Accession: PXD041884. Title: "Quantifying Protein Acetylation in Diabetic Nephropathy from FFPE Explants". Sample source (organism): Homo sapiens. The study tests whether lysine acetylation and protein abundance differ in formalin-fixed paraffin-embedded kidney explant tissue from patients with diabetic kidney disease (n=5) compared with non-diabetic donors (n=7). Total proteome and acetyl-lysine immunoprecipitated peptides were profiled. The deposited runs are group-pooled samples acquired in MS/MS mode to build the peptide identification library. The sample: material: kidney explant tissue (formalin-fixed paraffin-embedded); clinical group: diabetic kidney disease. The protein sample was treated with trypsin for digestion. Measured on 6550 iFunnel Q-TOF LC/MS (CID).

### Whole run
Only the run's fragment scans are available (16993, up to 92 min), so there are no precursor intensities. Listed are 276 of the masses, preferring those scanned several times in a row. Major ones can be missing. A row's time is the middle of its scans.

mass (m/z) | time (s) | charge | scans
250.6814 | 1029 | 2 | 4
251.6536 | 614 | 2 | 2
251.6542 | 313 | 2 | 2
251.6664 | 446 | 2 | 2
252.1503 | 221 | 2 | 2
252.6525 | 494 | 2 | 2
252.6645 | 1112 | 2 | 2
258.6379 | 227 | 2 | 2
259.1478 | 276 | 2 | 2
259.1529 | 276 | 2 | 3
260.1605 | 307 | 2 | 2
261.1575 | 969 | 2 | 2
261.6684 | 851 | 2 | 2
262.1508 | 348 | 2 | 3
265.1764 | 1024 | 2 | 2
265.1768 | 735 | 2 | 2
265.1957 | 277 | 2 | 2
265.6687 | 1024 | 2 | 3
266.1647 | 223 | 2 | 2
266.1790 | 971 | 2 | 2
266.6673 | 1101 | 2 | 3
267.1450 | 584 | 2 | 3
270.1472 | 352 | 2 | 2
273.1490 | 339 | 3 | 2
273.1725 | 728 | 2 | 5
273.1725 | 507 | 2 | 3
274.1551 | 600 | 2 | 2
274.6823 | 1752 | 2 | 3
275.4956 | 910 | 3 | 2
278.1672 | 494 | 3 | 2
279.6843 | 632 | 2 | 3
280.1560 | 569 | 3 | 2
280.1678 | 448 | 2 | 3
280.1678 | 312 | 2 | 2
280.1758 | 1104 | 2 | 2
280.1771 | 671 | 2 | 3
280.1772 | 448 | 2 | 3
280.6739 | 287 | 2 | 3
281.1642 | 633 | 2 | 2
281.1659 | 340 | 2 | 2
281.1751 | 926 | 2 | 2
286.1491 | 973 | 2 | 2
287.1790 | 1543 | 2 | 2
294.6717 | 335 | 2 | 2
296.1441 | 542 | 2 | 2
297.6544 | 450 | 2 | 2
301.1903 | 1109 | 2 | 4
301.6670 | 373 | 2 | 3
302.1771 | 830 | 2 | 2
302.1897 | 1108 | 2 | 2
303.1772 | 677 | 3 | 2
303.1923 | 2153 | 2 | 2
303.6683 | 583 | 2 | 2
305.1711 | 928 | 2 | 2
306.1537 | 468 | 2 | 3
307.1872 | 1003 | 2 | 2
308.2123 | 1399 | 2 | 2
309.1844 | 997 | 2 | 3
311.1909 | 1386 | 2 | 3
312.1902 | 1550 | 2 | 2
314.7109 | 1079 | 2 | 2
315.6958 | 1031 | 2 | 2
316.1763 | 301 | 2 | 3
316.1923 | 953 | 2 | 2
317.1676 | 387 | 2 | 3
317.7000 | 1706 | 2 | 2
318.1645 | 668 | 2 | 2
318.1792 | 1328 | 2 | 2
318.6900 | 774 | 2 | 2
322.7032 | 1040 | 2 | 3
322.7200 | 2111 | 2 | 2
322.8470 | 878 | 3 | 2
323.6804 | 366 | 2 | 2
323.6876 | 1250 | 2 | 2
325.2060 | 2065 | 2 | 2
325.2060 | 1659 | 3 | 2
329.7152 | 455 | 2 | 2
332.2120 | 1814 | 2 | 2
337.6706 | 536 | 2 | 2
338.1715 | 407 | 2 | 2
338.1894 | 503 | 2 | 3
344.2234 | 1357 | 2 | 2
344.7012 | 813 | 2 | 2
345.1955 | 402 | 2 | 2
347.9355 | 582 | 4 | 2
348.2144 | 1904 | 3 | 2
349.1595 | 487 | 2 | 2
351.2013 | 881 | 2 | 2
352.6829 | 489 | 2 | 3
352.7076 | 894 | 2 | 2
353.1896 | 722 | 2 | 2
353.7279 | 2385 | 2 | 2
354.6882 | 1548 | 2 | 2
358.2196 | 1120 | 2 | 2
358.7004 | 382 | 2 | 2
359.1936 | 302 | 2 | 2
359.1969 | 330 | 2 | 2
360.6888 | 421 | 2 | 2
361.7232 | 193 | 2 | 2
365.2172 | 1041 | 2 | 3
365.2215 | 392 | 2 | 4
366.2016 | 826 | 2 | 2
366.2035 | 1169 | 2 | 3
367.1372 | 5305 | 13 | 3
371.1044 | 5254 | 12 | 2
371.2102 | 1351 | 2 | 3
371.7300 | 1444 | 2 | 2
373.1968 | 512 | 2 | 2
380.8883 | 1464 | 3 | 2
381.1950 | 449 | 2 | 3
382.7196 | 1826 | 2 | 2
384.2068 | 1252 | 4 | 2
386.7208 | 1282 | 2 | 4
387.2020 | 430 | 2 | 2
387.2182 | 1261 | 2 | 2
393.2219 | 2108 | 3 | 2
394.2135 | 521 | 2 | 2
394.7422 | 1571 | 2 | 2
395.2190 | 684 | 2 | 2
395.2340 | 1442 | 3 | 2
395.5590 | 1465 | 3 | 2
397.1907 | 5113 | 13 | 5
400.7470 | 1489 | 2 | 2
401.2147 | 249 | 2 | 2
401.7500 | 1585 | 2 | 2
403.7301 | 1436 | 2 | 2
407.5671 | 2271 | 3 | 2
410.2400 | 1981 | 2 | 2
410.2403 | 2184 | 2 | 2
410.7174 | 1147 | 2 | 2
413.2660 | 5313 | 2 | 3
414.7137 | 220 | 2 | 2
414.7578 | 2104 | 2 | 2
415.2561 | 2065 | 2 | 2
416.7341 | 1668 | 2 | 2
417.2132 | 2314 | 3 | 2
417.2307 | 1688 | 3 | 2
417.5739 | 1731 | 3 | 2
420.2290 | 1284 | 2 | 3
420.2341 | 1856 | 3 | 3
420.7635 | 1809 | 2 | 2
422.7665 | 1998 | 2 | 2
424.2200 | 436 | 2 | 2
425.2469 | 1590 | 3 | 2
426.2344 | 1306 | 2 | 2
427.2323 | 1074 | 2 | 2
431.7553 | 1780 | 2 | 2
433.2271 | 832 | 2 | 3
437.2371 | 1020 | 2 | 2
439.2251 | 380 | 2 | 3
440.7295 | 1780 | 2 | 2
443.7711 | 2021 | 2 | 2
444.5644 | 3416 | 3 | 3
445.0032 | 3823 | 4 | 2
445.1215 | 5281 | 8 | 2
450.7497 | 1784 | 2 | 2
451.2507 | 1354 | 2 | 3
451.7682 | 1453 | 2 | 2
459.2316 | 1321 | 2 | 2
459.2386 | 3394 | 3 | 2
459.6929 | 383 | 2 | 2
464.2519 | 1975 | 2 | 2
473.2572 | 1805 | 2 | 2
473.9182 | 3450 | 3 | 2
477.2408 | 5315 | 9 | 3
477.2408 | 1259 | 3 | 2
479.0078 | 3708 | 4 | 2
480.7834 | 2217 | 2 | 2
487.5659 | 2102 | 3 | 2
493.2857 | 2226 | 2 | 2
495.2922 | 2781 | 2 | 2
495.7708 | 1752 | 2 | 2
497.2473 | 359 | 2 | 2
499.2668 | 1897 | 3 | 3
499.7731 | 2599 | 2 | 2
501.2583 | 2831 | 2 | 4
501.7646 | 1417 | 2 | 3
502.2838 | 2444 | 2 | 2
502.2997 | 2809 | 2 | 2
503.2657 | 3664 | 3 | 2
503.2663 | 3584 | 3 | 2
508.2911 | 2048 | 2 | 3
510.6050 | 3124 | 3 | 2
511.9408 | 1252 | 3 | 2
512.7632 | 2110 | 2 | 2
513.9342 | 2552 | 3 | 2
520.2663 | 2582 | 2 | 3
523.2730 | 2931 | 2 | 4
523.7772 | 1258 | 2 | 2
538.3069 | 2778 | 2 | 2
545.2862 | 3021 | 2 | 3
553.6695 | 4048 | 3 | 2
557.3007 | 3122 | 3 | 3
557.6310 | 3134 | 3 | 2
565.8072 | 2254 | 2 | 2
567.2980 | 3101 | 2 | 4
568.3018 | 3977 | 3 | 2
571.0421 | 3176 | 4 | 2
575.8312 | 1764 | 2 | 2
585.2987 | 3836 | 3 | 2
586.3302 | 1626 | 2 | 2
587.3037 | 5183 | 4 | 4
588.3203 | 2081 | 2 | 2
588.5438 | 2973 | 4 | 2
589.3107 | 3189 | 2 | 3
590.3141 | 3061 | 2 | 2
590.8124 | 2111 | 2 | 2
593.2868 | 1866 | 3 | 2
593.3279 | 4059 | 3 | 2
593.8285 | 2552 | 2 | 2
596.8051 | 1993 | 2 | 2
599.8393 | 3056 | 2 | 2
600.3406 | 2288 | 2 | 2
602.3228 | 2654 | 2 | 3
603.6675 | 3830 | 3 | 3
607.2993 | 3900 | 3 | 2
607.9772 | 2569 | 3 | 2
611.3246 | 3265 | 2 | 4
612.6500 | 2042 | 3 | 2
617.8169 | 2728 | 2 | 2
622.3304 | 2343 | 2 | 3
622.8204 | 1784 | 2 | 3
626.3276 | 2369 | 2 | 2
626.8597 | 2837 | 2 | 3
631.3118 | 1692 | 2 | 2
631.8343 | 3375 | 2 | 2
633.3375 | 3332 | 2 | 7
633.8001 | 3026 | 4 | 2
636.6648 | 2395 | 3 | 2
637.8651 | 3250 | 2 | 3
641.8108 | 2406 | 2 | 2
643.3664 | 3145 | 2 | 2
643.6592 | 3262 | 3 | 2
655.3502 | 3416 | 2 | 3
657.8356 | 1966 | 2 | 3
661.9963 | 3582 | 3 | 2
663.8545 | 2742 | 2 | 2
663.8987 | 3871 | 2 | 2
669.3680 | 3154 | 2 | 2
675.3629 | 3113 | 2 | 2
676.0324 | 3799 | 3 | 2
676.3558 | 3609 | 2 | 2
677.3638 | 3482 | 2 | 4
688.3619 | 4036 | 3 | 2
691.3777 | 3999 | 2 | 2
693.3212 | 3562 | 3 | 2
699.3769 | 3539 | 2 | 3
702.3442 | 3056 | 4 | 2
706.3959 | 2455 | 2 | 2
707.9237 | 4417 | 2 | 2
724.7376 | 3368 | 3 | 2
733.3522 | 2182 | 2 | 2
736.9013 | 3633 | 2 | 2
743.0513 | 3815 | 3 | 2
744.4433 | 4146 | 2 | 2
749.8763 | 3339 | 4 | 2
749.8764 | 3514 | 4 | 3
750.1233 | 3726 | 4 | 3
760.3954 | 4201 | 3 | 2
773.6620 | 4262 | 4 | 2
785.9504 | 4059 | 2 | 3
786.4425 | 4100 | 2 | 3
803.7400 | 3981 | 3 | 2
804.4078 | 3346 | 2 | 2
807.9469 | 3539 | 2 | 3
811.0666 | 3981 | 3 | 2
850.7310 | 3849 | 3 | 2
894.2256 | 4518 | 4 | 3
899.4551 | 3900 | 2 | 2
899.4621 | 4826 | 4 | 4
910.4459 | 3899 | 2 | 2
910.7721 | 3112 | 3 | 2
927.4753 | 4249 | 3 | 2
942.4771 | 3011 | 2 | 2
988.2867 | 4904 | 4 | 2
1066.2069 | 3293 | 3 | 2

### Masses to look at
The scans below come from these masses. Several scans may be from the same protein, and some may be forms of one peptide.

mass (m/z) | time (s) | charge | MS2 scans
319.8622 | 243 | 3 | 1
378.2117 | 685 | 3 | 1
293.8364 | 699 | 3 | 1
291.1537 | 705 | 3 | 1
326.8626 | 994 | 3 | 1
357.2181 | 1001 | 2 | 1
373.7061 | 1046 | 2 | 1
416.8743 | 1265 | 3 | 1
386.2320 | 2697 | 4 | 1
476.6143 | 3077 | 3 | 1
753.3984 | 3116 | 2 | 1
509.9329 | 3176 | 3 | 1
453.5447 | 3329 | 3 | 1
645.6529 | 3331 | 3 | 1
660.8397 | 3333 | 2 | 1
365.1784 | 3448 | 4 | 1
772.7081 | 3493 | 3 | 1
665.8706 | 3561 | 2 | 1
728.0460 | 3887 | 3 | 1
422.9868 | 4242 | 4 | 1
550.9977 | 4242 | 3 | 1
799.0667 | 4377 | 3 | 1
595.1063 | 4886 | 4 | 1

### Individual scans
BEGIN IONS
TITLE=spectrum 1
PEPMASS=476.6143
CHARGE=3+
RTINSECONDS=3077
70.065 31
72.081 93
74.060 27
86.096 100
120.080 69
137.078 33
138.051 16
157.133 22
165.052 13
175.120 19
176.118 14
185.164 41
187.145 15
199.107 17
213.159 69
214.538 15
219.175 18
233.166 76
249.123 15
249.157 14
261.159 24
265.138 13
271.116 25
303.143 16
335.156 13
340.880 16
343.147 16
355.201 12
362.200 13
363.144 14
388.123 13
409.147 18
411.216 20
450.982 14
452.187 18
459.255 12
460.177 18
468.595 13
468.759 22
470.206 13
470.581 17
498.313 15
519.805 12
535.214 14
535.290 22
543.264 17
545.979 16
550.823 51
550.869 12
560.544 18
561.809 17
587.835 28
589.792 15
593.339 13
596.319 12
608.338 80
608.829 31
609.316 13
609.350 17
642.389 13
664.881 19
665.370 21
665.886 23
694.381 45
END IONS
Marked peaks:
m/z 175.120: y1 +R
m/z 642.389: y5
m/z 550.823: y9++
m/z 608.338: y10++ +D
m/z 664.881: y11++ +L
m/z 213.159: b2 +VL
m/z 185.164: a2
m/z 459.255: PFTI internal
m/z 70.065: immonium P
m/z 72.081: immonium V
m/z 74.060: immonium T
m/z 86.096: immonium L/I
m/z 120.080: immonium F
Leading candidate: VLDPFTIK(+14.02)PLDR [very low]; or VLDPFTIKPLD(+14.02)R [very low]
Same sequence; the site is what is uncertain.

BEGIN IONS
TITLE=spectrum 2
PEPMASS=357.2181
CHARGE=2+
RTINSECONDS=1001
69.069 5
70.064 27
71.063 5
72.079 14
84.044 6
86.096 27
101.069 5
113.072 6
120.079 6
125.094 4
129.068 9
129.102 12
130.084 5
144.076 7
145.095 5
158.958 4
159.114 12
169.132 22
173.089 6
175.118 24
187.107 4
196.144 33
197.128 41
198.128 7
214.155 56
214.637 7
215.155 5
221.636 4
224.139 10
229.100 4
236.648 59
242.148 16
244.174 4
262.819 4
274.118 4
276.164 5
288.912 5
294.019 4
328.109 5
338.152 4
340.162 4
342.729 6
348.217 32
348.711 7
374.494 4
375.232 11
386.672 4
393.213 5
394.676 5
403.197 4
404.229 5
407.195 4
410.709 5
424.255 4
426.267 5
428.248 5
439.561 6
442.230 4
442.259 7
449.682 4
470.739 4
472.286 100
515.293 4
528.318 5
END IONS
Marked peaks: nothing assigned
Leading candidate: unidentified

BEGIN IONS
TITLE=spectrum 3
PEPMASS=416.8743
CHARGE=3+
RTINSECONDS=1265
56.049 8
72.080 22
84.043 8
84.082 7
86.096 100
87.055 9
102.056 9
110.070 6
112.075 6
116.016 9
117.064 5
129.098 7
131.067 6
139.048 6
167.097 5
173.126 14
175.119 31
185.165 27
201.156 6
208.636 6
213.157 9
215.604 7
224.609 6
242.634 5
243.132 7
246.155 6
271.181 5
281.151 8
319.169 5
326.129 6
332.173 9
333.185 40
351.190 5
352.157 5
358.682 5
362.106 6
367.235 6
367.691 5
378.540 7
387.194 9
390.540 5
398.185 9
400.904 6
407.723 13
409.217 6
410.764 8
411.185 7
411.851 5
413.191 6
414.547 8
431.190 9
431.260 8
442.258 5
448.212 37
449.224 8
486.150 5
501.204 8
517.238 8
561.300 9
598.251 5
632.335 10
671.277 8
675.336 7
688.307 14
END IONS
Marked peaks:
m/z 175.119: y1 +R
m/z 246.155: y2 +A
m/z 333.185: y3 +S
m/z 167.097: y3++
m/z 448.212: y4 +D
m/z 224.609: y4++
m/z 561.300: y5 +L
m/z 281.151: y5++
m/z 675.336: y6 +N
m/z 213.157: b2 +VI
m/z 688.307: b7
m/z 431.190: y4-NH3
m/z 215.604: y4-H2O++
m/z 671.277: b7-NH3
m/z 185.165: a2
m/z 72.080: immonium V
m/z 86.096: immonium L/I
m/z 87.055: immonium N
Leading candidate: VIGSGC(+57.02)NLDSAR [very high]

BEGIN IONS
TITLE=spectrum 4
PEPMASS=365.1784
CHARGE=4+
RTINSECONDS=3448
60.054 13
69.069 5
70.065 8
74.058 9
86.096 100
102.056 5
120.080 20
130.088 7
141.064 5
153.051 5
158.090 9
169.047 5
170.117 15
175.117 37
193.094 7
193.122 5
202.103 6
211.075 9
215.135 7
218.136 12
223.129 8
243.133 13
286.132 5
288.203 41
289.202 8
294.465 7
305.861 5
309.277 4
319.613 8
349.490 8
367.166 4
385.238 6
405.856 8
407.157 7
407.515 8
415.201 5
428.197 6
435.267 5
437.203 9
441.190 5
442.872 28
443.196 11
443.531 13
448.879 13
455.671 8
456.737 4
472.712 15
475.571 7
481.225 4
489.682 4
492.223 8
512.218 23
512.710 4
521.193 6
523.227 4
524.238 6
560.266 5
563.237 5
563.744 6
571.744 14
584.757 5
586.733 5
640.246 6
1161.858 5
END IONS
Marked peaks:
m/z 175.117: y1 +R
m/z 288.203: y2 +L
m/z 435.267: y3 +F
m/z 218.136: y3++
m/z 415.201: y6++ +E(+37.95)IN
m/z 472.712: y7++ +D
m/z 523.227: y8++ +T
m/z 243.133: b2 +LE
m/z 158.090: y1-NH3
m/z 215.135: a2
m/z 86.096: immonium L/I
m/z 102.056: immonium E
m/z 120.080: immonium F
Leading candidate: LEGLTDEINFLR with a calcium ion in place of two protons (+37.947 Da); the site is not settled [high]

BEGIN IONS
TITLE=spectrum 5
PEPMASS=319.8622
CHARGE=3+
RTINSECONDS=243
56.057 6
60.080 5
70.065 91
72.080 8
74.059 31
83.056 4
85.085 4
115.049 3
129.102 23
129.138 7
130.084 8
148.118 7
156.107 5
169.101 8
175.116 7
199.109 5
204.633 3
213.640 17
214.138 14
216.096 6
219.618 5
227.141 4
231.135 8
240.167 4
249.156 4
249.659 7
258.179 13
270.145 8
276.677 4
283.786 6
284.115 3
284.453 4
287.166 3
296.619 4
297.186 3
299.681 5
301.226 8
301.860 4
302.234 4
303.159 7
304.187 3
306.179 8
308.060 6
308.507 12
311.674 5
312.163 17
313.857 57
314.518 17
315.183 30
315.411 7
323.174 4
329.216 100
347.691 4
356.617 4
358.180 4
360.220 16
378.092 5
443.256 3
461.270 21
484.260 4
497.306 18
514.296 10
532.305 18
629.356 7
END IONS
Marked peaks: nothing assigned
Leading candidate: not identified

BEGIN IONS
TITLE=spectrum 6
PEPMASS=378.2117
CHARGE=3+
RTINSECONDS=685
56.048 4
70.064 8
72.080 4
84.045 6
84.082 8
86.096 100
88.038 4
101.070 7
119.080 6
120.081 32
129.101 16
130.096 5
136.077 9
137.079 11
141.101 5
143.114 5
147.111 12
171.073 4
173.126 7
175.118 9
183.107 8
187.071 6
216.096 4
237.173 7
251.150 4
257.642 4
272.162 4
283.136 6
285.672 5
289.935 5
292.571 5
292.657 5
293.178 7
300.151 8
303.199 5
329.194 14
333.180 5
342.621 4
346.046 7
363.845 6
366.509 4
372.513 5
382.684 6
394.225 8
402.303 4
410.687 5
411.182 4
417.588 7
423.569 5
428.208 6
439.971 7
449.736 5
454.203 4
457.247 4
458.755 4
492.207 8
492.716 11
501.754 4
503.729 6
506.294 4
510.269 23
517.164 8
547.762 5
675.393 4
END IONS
Marked peaks:
m/z 147.111: y1 +K
m/z 402.303: y3 +K(+14.02)L
m/z 237.173: y4++ +A
m/z 675.393: y6 +SD
m/z 510.269: y9++ +SEQ
m/z 129.101: y1-H2O
m/z 329.194: y6-H2O++
m/z 501.754: y9-NH3++
m/z 183.107: b2-H2O
m/z 428.208: b8-H2O++
m/z 173.126: a2
m/z 86.096: immonium L/I
m/z 88.038: immonium D
m/z 101.070: immonium Q
Leading candidate: ISEQSDAK(+14.02)LK [high]

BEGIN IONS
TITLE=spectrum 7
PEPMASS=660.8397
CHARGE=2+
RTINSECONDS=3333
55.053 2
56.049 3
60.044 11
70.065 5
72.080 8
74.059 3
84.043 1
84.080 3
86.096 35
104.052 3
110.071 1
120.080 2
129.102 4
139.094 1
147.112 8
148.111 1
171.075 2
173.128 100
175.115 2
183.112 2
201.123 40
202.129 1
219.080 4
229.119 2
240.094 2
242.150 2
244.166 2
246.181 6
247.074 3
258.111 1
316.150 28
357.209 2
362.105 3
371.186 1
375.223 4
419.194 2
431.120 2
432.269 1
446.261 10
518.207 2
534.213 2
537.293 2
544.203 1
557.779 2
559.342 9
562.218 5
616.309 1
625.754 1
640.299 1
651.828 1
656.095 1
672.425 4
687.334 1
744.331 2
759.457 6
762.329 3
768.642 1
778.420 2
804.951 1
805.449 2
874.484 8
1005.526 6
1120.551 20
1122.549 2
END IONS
Marked peaks:
m/z 147.112: y1 +K
m/z 246.181: y2 +V
m/z 375.223: y3 +E
m/z 446.261: y4 +A
m/z 559.342: y5 +I
m/z 672.425: y6 +I
m/z 759.457: y7 +S
m/z 874.484: y8 +D
m/z 1005.526: y9 +M
m/z 1120.551: y10 +D
m/z 201.123: b2 +SL
m/z 316.150: b3 +D
m/z 562.218: b5 +MD
m/z 762.329: b7 +SI
m/z 129.102: y1-H2O
m/z 357.209: y3-H2O
m/z 183.112: b2-H2O
m/z 544.203: b5-H2O
m/z 60.044: a1
m/z 173.128: a2
m/z 651.828: parent-H2O++
m/z 219.080: DM-CO internal
m/z 229.119: LD internal
m/z 247.074: DM internal
m/z 72.080: immonium V
m/z 84.043: immonium E-H2O
m/z 84.080: immonium K-NH3
m/z 86.096: immonium L/I
m/z 104.052: immonium M
Leading candidate: SLDMDSIIAEVK [very high]

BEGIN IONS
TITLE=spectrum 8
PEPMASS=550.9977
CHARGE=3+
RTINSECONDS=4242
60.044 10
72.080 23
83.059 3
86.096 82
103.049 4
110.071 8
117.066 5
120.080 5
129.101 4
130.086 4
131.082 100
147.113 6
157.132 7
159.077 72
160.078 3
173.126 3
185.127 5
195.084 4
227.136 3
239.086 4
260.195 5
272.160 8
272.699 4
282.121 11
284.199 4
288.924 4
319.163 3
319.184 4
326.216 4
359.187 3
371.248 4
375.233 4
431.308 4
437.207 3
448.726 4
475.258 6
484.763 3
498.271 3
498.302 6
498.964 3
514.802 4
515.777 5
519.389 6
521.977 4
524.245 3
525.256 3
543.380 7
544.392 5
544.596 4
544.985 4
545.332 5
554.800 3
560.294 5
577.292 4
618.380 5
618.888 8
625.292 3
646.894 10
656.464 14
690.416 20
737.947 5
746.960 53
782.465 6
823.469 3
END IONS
Marked peaks:
m/z 147.113: y1 +K
m/z 260.195: y2 +L
m/z 543.380: y5 +LGL
m/z 656.464: y6 +I
m/z 618.380: y11++
m/z 646.894: y12++ +G
m/z 690.416: y13++ +S
m/z 746.960: y14++ +L
m/z 498.302: y14+++
m/z 782.465: y15++ +A
m/z 159.077: b2 +SA
m/z 272.160: b3 +L
m/z 359.187: b4 +S
m/z 448.726: b9++
m/z 498.271: b10++ +V
m/z 554.800: b11++ +I
m/z 129.101: y1-H2O
m/z 130.086: y1-NH3
m/z 737.947: y14-H2O++
m/z 60.044: a1
m/z 131.082: a2
m/z 544.985: parent-H2O+++
m/z 545.332: parent-NH3+++
m/z 157.132: AL-CO internal
m/z 185.127: AL internal
m/z 195.084: GH internal
m/z 72.080: immonium V
m/z 86.096: immonium L/I
m/z 110.071: immonium H
m/z 160.078: b2 iso1
Leading candidate: SALSGHLETVILGLLK [very high]

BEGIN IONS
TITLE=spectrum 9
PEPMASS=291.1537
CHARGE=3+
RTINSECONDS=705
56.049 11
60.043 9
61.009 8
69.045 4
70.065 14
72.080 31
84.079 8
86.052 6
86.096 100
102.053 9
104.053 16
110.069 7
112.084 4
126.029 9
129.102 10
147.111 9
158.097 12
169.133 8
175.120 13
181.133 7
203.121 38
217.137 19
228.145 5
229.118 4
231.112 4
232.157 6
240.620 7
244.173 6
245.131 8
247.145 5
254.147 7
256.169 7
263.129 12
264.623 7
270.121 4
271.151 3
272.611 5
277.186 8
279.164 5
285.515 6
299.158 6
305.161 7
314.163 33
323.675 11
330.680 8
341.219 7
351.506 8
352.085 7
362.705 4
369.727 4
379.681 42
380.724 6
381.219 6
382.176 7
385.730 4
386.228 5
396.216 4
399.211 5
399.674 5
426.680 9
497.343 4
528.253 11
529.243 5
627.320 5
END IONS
Marked peaks:
m/z 175.120: y1 +R
m/z 399.211: y3 +SH
m/z 528.253: y4 +E
m/z 627.320: y5 +V
m/z 314.163: y5++
m/z 379.681: y6++ +M
m/z 245.131: b2 +LM
m/z 305.161: y5-H2O++
m/z 217.137: a2
m/z 229.118: VE internal
m/z 60.043: immonium S
m/z 72.080: immonium V
m/z 86.096: immonium L/I
m/z 104.053: immonium M
m/z 110.069: immonium H
Leading candidate: LMVESHR [high]

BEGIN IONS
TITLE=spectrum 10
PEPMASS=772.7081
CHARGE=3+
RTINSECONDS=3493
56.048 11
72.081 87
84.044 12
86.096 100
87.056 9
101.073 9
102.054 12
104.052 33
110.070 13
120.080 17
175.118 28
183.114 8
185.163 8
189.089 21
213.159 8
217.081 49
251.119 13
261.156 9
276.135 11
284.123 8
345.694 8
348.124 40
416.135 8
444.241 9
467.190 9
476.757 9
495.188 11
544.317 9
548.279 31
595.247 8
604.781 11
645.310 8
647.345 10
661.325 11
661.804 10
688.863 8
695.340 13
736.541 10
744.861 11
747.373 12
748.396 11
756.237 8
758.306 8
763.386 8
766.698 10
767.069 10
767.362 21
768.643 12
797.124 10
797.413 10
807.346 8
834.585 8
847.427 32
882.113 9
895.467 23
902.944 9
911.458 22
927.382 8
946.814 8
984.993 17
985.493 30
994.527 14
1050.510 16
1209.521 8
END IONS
Marked peaks: nothing assigned
Leading candidate: unassigned

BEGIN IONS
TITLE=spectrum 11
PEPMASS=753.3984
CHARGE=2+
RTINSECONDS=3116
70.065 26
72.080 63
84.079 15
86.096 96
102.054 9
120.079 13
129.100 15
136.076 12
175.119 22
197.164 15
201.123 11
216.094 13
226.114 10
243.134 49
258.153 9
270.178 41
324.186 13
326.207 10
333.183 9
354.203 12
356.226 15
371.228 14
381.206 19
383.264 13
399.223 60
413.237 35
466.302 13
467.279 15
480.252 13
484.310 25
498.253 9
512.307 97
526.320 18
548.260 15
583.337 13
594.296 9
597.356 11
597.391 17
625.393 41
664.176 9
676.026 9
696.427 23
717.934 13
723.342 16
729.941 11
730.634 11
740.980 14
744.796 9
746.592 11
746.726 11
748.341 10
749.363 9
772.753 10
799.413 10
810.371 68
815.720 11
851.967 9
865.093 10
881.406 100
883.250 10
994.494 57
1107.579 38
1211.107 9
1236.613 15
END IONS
Marked peaks:
m/z 175.119: y1 +R
m/z 333.183: y3 +AS
m/z 480.252: y4 +F
m/z 594.296: y5 +N
m/z 723.342: y6 +E
m/z 810.371: y7 +S
m/z 881.406: y8 +A
m/z 994.494: y9 +I
m/z 1107.579: y10 +L
m/z 1236.613: y11 +E
m/z 270.178: b3 +VGL
m/z 399.223: b4 +E
m/z 512.307: b5 +L
m/z 625.393: b6 +I
m/z 696.427: b7 +A
m/z 381.206: b4-H2O
m/z 129.100: a2
m/z 371.228: a4
m/z 484.310: a5
m/z 597.391: a6
m/z 243.134: LE internal
m/z 413.237: GLEL internal
m/z 72.080: immonium V
m/z 86.096: immonium L/I
m/z 102.054: immonium E
m/z 120.079: immonium F
Leading candidate: VGLELIASENFASR [very high]

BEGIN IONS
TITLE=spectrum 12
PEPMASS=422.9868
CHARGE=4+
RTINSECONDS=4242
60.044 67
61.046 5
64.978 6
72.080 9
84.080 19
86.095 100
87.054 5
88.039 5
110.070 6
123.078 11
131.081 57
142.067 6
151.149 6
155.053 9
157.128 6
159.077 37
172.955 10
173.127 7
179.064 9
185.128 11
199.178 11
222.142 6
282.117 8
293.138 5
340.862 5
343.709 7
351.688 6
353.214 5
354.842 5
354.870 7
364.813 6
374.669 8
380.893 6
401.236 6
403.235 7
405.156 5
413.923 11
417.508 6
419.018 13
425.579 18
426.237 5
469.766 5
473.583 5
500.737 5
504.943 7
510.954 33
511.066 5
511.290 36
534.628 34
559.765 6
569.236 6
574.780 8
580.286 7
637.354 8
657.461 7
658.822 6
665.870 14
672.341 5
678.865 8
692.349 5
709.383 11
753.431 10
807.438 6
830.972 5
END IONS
Marked peaks: nothing assigned
Leading candidate: unidentified

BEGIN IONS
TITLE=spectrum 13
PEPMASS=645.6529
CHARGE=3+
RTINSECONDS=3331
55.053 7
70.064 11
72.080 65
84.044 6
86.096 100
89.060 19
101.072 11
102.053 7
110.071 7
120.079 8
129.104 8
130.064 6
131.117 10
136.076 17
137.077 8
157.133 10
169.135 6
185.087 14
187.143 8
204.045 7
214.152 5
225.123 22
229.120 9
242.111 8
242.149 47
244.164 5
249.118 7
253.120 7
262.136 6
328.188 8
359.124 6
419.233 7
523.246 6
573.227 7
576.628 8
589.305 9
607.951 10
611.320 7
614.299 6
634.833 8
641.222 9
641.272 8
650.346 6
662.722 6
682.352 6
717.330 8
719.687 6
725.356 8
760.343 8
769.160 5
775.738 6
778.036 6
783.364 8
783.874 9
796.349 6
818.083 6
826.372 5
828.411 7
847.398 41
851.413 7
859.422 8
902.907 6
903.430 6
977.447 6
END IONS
Marked peaks:
m/z 760.343: y6
m/z 859.422: y7 +V
m/z 783.364: y13++
m/z 847.398: y14++ +Q
m/z 607.951: y15+++ +Q
m/z 242.149: b2 +LQ
m/z 977.447: b8
m/z 902.907: y15-NH3++
m/z 225.123: b2-NH3
m/z 214.152: a2
m/z 72.080: immonium V
m/z 84.044: immonium Q-NH3
m/z 86.096: immonium L/I
Leading candidate: LQQELDDLVVDLDNQR + a sodium ion in place of a proton (+21.982 Da) (site open) [very low]

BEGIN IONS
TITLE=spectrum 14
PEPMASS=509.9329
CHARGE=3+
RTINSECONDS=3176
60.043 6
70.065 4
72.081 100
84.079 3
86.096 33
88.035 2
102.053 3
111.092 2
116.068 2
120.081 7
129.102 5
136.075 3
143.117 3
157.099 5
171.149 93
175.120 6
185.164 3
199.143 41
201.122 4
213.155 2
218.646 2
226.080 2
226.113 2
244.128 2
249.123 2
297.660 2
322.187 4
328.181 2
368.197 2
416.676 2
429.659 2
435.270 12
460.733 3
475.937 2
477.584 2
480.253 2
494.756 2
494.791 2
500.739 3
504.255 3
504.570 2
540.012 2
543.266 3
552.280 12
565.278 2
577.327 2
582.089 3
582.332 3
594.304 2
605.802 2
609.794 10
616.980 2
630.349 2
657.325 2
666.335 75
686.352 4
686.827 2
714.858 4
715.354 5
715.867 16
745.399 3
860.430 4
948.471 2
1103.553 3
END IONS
Marked peaks: nothing assigned
Leading candidate: no confident match

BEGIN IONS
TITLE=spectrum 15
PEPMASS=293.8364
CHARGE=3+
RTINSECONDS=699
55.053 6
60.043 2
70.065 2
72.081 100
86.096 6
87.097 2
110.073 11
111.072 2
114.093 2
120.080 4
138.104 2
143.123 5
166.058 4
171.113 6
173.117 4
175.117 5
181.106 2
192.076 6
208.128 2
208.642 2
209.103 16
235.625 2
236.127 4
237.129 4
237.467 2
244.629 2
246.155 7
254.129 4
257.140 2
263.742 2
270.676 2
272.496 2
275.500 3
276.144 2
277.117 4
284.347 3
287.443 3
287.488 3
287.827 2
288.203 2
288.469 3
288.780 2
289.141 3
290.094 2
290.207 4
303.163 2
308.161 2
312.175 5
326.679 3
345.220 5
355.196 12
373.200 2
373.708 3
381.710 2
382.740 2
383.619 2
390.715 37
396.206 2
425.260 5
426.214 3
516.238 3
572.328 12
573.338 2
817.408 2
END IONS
Marked peaks:
m/z 175.117: y1 +R
m/z 312.175: y2 +H
m/z 425.260: y3 +I
m/z 572.328: y4 +F
m/z 355.196: y5++ +H
m/z 390.715: y6++ +A
m/z 171.113: b2 +VA
m/z 287.827: parent-H2O+++
m/z 181.106: AH-CO internal
m/z 209.103: AH internal
m/z 72.081: immonium V
m/z 86.096: immonium L/I
m/z 110.073: immonium H
m/z 120.080: immonium F
Leading candidate: VAHFIHR [very high]

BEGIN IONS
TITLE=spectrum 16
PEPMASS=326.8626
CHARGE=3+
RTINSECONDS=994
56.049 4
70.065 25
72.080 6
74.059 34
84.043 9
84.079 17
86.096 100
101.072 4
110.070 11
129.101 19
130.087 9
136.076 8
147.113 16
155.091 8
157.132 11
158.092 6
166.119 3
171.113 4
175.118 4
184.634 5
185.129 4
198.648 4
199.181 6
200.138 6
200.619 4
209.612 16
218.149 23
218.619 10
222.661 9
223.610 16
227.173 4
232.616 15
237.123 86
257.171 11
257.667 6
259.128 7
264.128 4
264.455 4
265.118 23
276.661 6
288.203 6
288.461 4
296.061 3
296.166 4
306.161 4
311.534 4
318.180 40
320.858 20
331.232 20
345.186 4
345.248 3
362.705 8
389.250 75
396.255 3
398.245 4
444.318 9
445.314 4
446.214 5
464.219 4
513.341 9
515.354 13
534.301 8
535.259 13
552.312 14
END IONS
Marked peaks:
m/z 147.113: y1 +K
m/z 74.059: y1++
m/z 218.149: y2 +A
m/z 331.232: y3 +I
m/z 166.119: y3++
m/z 444.318: y4 +I
m/z 222.661: y4++
m/z 515.354: y5 +A
m/z 464.219: b4
m/z 232.616: b4++
m/z 535.259: b5 +A
m/z 129.101: y1-H2O
m/z 130.087: y1-NH3
m/z 200.138: y2-H2O
m/z 446.214: b4-H2O
m/z 223.610: b4-H2O++
m/z 259.128: b5-H2O++
m/z 320.858: parent-H2O+++
m/z 157.132: AI-CO internal
m/z 185.129: AI internal
m/z 199.181: II-CO internal
m/z 227.173: II internal
m/z 70.065: immonium P
m/z 84.043: immonium Q-NH3
m/z 84.079: immonium K-NH3
m/z 86.096: immonium L/I
m/z 110.070: immonium H
Leading candidate: HQPTAIIAK [very high]

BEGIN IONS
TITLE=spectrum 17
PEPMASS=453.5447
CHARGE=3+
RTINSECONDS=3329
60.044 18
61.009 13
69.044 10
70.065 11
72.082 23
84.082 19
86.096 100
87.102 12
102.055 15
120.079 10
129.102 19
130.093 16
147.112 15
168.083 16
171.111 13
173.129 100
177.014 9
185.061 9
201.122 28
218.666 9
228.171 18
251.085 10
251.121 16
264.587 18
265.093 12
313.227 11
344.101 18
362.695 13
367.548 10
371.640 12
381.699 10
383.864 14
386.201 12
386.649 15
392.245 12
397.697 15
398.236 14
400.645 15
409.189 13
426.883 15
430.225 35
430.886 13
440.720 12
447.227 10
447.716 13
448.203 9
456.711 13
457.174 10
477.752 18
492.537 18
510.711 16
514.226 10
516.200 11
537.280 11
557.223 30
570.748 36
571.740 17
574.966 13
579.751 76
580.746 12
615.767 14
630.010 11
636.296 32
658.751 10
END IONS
Marked peaks: nothing assigned
Leading candidate: unassigned

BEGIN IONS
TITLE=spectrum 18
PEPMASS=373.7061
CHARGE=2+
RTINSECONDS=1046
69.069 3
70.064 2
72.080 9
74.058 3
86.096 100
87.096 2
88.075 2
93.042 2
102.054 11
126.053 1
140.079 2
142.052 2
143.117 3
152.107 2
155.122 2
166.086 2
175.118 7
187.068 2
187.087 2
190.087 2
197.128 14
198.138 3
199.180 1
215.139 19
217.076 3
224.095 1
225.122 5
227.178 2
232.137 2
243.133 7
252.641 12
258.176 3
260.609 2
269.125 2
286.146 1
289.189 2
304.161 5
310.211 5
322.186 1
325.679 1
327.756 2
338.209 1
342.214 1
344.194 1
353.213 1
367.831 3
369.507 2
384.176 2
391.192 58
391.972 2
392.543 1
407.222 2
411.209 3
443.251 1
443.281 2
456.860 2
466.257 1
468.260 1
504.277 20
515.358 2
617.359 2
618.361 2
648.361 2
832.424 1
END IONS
Marked peaks: nothing assigned
Leading candidate: not identified

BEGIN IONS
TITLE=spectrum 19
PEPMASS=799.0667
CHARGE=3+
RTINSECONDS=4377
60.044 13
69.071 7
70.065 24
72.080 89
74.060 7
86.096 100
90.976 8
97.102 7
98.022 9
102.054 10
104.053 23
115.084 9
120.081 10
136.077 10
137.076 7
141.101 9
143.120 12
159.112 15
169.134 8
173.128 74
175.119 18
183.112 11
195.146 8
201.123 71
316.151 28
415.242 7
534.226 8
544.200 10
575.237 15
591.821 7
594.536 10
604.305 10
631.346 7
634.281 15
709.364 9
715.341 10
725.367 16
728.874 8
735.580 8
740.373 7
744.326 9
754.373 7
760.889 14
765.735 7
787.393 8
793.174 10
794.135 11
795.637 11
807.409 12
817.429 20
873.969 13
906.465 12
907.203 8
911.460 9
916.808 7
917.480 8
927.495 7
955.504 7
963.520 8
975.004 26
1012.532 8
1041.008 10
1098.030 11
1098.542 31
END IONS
Marked peaks:
m/z 175.119: y1 +R
m/z 604.305: y10++
m/z 725.367: y12++ +E(+14.02)V
m/z 760.889: y13++ +A
m/z 817.429: y14++ +I
m/z 873.969: y15++ +I
m/z 917.480: y16++ +S
m/z 975.004: y17++ +D
m/z 1098.030: y19++ +DM
m/z 201.123: b2 +SL
m/z 316.151: b3 +D
m/z 183.112: b2-H2O
m/z 544.200: b5-H2O
m/z 744.326: b7-H2O
m/z 60.044: a1
m/z 173.128: a2
m/z 72.080: immonium V
m/z 86.096: immonium L/I
m/z 102.054: immonium E
m/z 104.053: immonium M
m/z 136.077: immonium Y
Leading candidate: SLDMDSIIAE(+14.02)VKAQYEDIANR [low]; or SLDMDSIIAEVK(+14.02)AQYEDIANR [very low]; or SLDMDSIIAEVKAQYED(+14.02)IANR [very low]; or SLDMDSIIAEVKAQYE(+14.02)DIANR [very low]
Same sequence; the site is what is uncertain.

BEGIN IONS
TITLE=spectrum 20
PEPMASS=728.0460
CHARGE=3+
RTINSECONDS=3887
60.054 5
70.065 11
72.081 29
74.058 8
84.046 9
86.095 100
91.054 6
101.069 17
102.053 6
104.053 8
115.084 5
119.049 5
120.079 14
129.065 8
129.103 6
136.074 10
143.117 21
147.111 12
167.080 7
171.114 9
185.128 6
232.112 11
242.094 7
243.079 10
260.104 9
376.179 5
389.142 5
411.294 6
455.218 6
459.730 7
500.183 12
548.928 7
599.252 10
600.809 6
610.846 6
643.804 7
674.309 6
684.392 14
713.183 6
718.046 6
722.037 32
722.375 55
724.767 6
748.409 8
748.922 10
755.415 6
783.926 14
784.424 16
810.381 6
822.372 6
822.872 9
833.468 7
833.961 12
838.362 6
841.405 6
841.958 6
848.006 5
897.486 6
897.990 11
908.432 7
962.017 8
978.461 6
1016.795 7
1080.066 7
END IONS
Marked peaks:
m/z 147.111: y1 +K
m/z 610.846: y11++
m/z 684.392: y12++ +F
m/z 748.409: y13++ +Q
m/z 783.926: y14++ +A
m/z 833.468: y15++ +V
m/z 897.486: y16++ +Q
m/z 962.017: y17++ +E
m/z 260.104: b2 +QM
m/z 389.142: b3 +E
m/z 129.103: y1-H2O
m/z 242.094: b2-H2O
m/z 243.079: b2-NH3
m/z 500.183: b4-NH3
m/z 599.252: b5-NH3
m/z 600.809: b10-NH3++
m/z 101.069: a1
m/z 232.112: a2
m/z 722.037: parent-H2O+++
m/z 722.375: parent-NH3+++
m/z 143.117: VA-CO internal
m/z 171.114: VA internal
m/z 72.081: immonium V
m/z 86.095: immonium L/I
m/z 104.053: immonium M
m/z 120.079: immonium F
m/z 136.074: immonium Y
m/z 784.424: y14++ iso1
m/z 897.990: y16++ iso1
Leading candidate: QMEQVAQFLK(+14.02)AAEDYGVIK [very low]; or QMEQVAQFLKAAED(+14.02)YGVIK [very low]; or QMEQVAQFLKAAE(+14.02)DYGVIK [very low]
Same sequence; the site is what is uncertain.

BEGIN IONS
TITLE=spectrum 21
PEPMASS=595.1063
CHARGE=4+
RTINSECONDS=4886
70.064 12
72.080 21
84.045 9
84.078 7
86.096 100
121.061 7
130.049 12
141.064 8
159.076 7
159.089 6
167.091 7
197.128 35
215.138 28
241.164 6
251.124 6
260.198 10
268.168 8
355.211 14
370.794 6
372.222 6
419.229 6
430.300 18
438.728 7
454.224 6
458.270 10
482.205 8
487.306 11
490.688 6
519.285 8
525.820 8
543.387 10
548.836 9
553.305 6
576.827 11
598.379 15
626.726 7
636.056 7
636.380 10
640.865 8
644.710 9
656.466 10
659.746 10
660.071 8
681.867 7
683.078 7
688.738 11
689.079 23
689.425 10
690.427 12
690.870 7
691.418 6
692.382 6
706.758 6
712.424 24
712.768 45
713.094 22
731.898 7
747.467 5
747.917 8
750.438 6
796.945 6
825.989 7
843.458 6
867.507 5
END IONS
Marked peaks:
m/z 260.198: y2 +LK
m/z 430.300: y4 +GL
m/z 543.387: y5 +L
m/z 656.466: y6 +I
m/z 690.427: y13++
m/z 825.989: y16++ +SAL
m/z 598.379: y17+++ +K(+14.02)
m/z 636.056: y18+++ +L
m/z 659.746: y19+++ +A
m/z 712.424: y21+++ +AS
m/z 706.758: b21+++
m/z 454.224: b5-H2O
m/z 355.211: b7-H2O++
m/z 867.507: b9-H2O
m/z 215.138: a2
m/z 159.076: AS internal
m/z 72.080: immonium V
m/z 84.045: immonium E-H2O
m/z 86.096: immonium L/I
Leading candidate: ELASALK(+14.02)SALSGHLETVILGLLK [very low]

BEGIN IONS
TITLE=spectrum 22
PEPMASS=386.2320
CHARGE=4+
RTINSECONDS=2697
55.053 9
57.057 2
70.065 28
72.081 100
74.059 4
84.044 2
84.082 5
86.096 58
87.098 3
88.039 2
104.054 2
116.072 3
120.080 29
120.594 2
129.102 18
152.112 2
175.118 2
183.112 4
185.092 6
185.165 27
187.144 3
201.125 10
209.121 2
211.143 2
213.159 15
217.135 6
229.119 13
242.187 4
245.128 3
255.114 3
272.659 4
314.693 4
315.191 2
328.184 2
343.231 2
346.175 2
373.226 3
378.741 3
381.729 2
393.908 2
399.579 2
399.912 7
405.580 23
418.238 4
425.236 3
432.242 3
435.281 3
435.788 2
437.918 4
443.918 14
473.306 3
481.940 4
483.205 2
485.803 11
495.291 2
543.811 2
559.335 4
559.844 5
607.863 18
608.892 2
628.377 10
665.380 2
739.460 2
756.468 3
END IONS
Marked peaks:
m/z 74.059: y1++ +K
m/z 152.112: y2++ +R
m/z 418.238: y3 +D
m/z 628.377: y5 +PL
m/z 314.693: y5++
m/z 756.468: y6 +K
m/z 378.741: y6++
m/z 435.281: y7++ +I
m/z 485.803: y8++ +T
m/z 559.335: y9++ +F
m/z 373.226: y9+++
m/z 607.863: y10++ +P
m/z 405.580: y10+++
m/z 665.380: y11++ +D
m/z 443.918: y11+++
m/z 213.159: b2 +VL
m/z 328.184: b3 +D
m/z 425.236: b4 +P
m/z 129.102: y1-H2O
m/z 185.165: a2
m/z 381.729: parent-H2O++++
m/z 211.143: PL internal
m/z 229.119: LD internal
m/z 245.128: PF internal
m/z 343.231: TIK internal
m/z 346.175: PFT internal
m/z 70.065: immonium P
m/z 72.081: immonium V
m/z 84.082: immonium K-NH3
m/z 86.096: immonium L/I
m/z 88.039: immonium D
m/z 120.080: immonium F
m/z 87.098: immonium L/I iso1
Leading candidate: VLDPFTIKPLDRK [very high]

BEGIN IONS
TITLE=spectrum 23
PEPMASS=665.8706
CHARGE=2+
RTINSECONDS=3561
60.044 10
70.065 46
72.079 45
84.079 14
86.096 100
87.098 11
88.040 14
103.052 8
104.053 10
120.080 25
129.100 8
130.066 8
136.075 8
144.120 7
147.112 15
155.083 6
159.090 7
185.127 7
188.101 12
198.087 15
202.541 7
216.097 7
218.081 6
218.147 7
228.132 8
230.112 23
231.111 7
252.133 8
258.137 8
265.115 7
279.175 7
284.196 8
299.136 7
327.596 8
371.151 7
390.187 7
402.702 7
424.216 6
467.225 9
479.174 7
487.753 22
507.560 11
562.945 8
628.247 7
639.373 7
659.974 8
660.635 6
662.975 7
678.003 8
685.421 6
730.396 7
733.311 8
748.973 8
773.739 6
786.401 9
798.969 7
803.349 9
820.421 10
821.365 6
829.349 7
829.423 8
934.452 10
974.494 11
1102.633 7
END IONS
Marked peaks:
m/z 230.112: y2 +PN
m/z 821.365: y7
m/z 934.452: y8 +L
m/z 284.196: b3 +VAL
m/z 70.065: immonium P
m/z 72.079: immonium V
m/z 86.096: immonium L/I
m/z 87.098: immonium L/I iso1
Leading candidate: VALILQNVDLPN + a sodium ion in place of a proton (+21.982 Da) (site open) [very low]; or SGLERKPESLSK [very low]
More than one peptide fits the precursor and some of the fragments.

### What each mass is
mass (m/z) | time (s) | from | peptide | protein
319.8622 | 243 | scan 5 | unknown | -
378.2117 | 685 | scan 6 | ISEQSDAK(+14.02)LK | ATP5F1A
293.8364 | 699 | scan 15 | VAHFIHR | SHMT1
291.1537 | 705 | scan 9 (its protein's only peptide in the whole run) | LMVESHR | GALK1 (rests on one peptide)
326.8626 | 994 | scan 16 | HQPTAIIAK | TKT
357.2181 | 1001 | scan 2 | unknown | -
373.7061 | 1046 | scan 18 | unknown | -
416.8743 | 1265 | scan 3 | VIGSGC(+57.02)NLDSAR | LDHB (or a close relative)
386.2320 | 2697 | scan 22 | VLDPFTIKPLDRK | TKT
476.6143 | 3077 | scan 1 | VLDPFTIK(+14.02)PLDR (only a guess) | TKT, if the peptide is right
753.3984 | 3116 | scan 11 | VGLELIASENFASR | SHMT1
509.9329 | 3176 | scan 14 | unknown | -
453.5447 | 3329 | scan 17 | unknown | -
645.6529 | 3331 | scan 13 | LQQELDDLVVDLDNQR + a sodium ion in place of a proton (+21.982 Da) (site open) (only a guess) | MYH11, if the peptide is right
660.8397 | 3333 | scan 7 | SLDMDSIIAEVK | KRT8 (or a close relative)
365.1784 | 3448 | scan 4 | LEGLTDEINFLR and a calcium ion in place of two protons (+37.947 Da), position not fixed by the fragments | KRT8 (or a close relative)
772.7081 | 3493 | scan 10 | unknown | -
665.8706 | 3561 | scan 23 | VALILQNVDLPN and a sodium ion in place of a proton (+21.982 Da), position not fixed by the fragments (only a guess) | GBE1, if the peptide is right
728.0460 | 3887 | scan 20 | QMEQVAQFLK(+14.02)AAEDYGVIK (only a guess) | TAGLN, if the peptide is right
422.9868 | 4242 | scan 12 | unknown | -
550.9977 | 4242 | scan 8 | SALSGHLETVILGLLK | ANXA2 (or a close relative)
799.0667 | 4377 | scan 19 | SLDMDSIIAE(+14.02)VKAQYEDIANR (site uncertain) | KRT8 (or a close relative)
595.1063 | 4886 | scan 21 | ELASALK(+14.02)SALSGHLETVILGLLK (only a guess) | ANXA2 (or a close relative), if the peptide is right

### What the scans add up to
- Scans 4, 7 and 19: 3 peptides of Keratin, type II cytoskeletal 8 (KRT8, P05787). These scans cover residues 214-225 and 253-273 of its 483 residues.
- Scans 11 and 15: 2 peptides of Serine hydroxymethyltransferase, cytosolic (SHMT1, P34896). These scans cover residues 46-59 and 421-427 of its 483 residues.
- Scans 16 and 22: 2 peptides of Transketolase (TKT, P29401). These scans cover residues 233-241 and 531-543 of its 623 residues. Scan 1 may belong here too.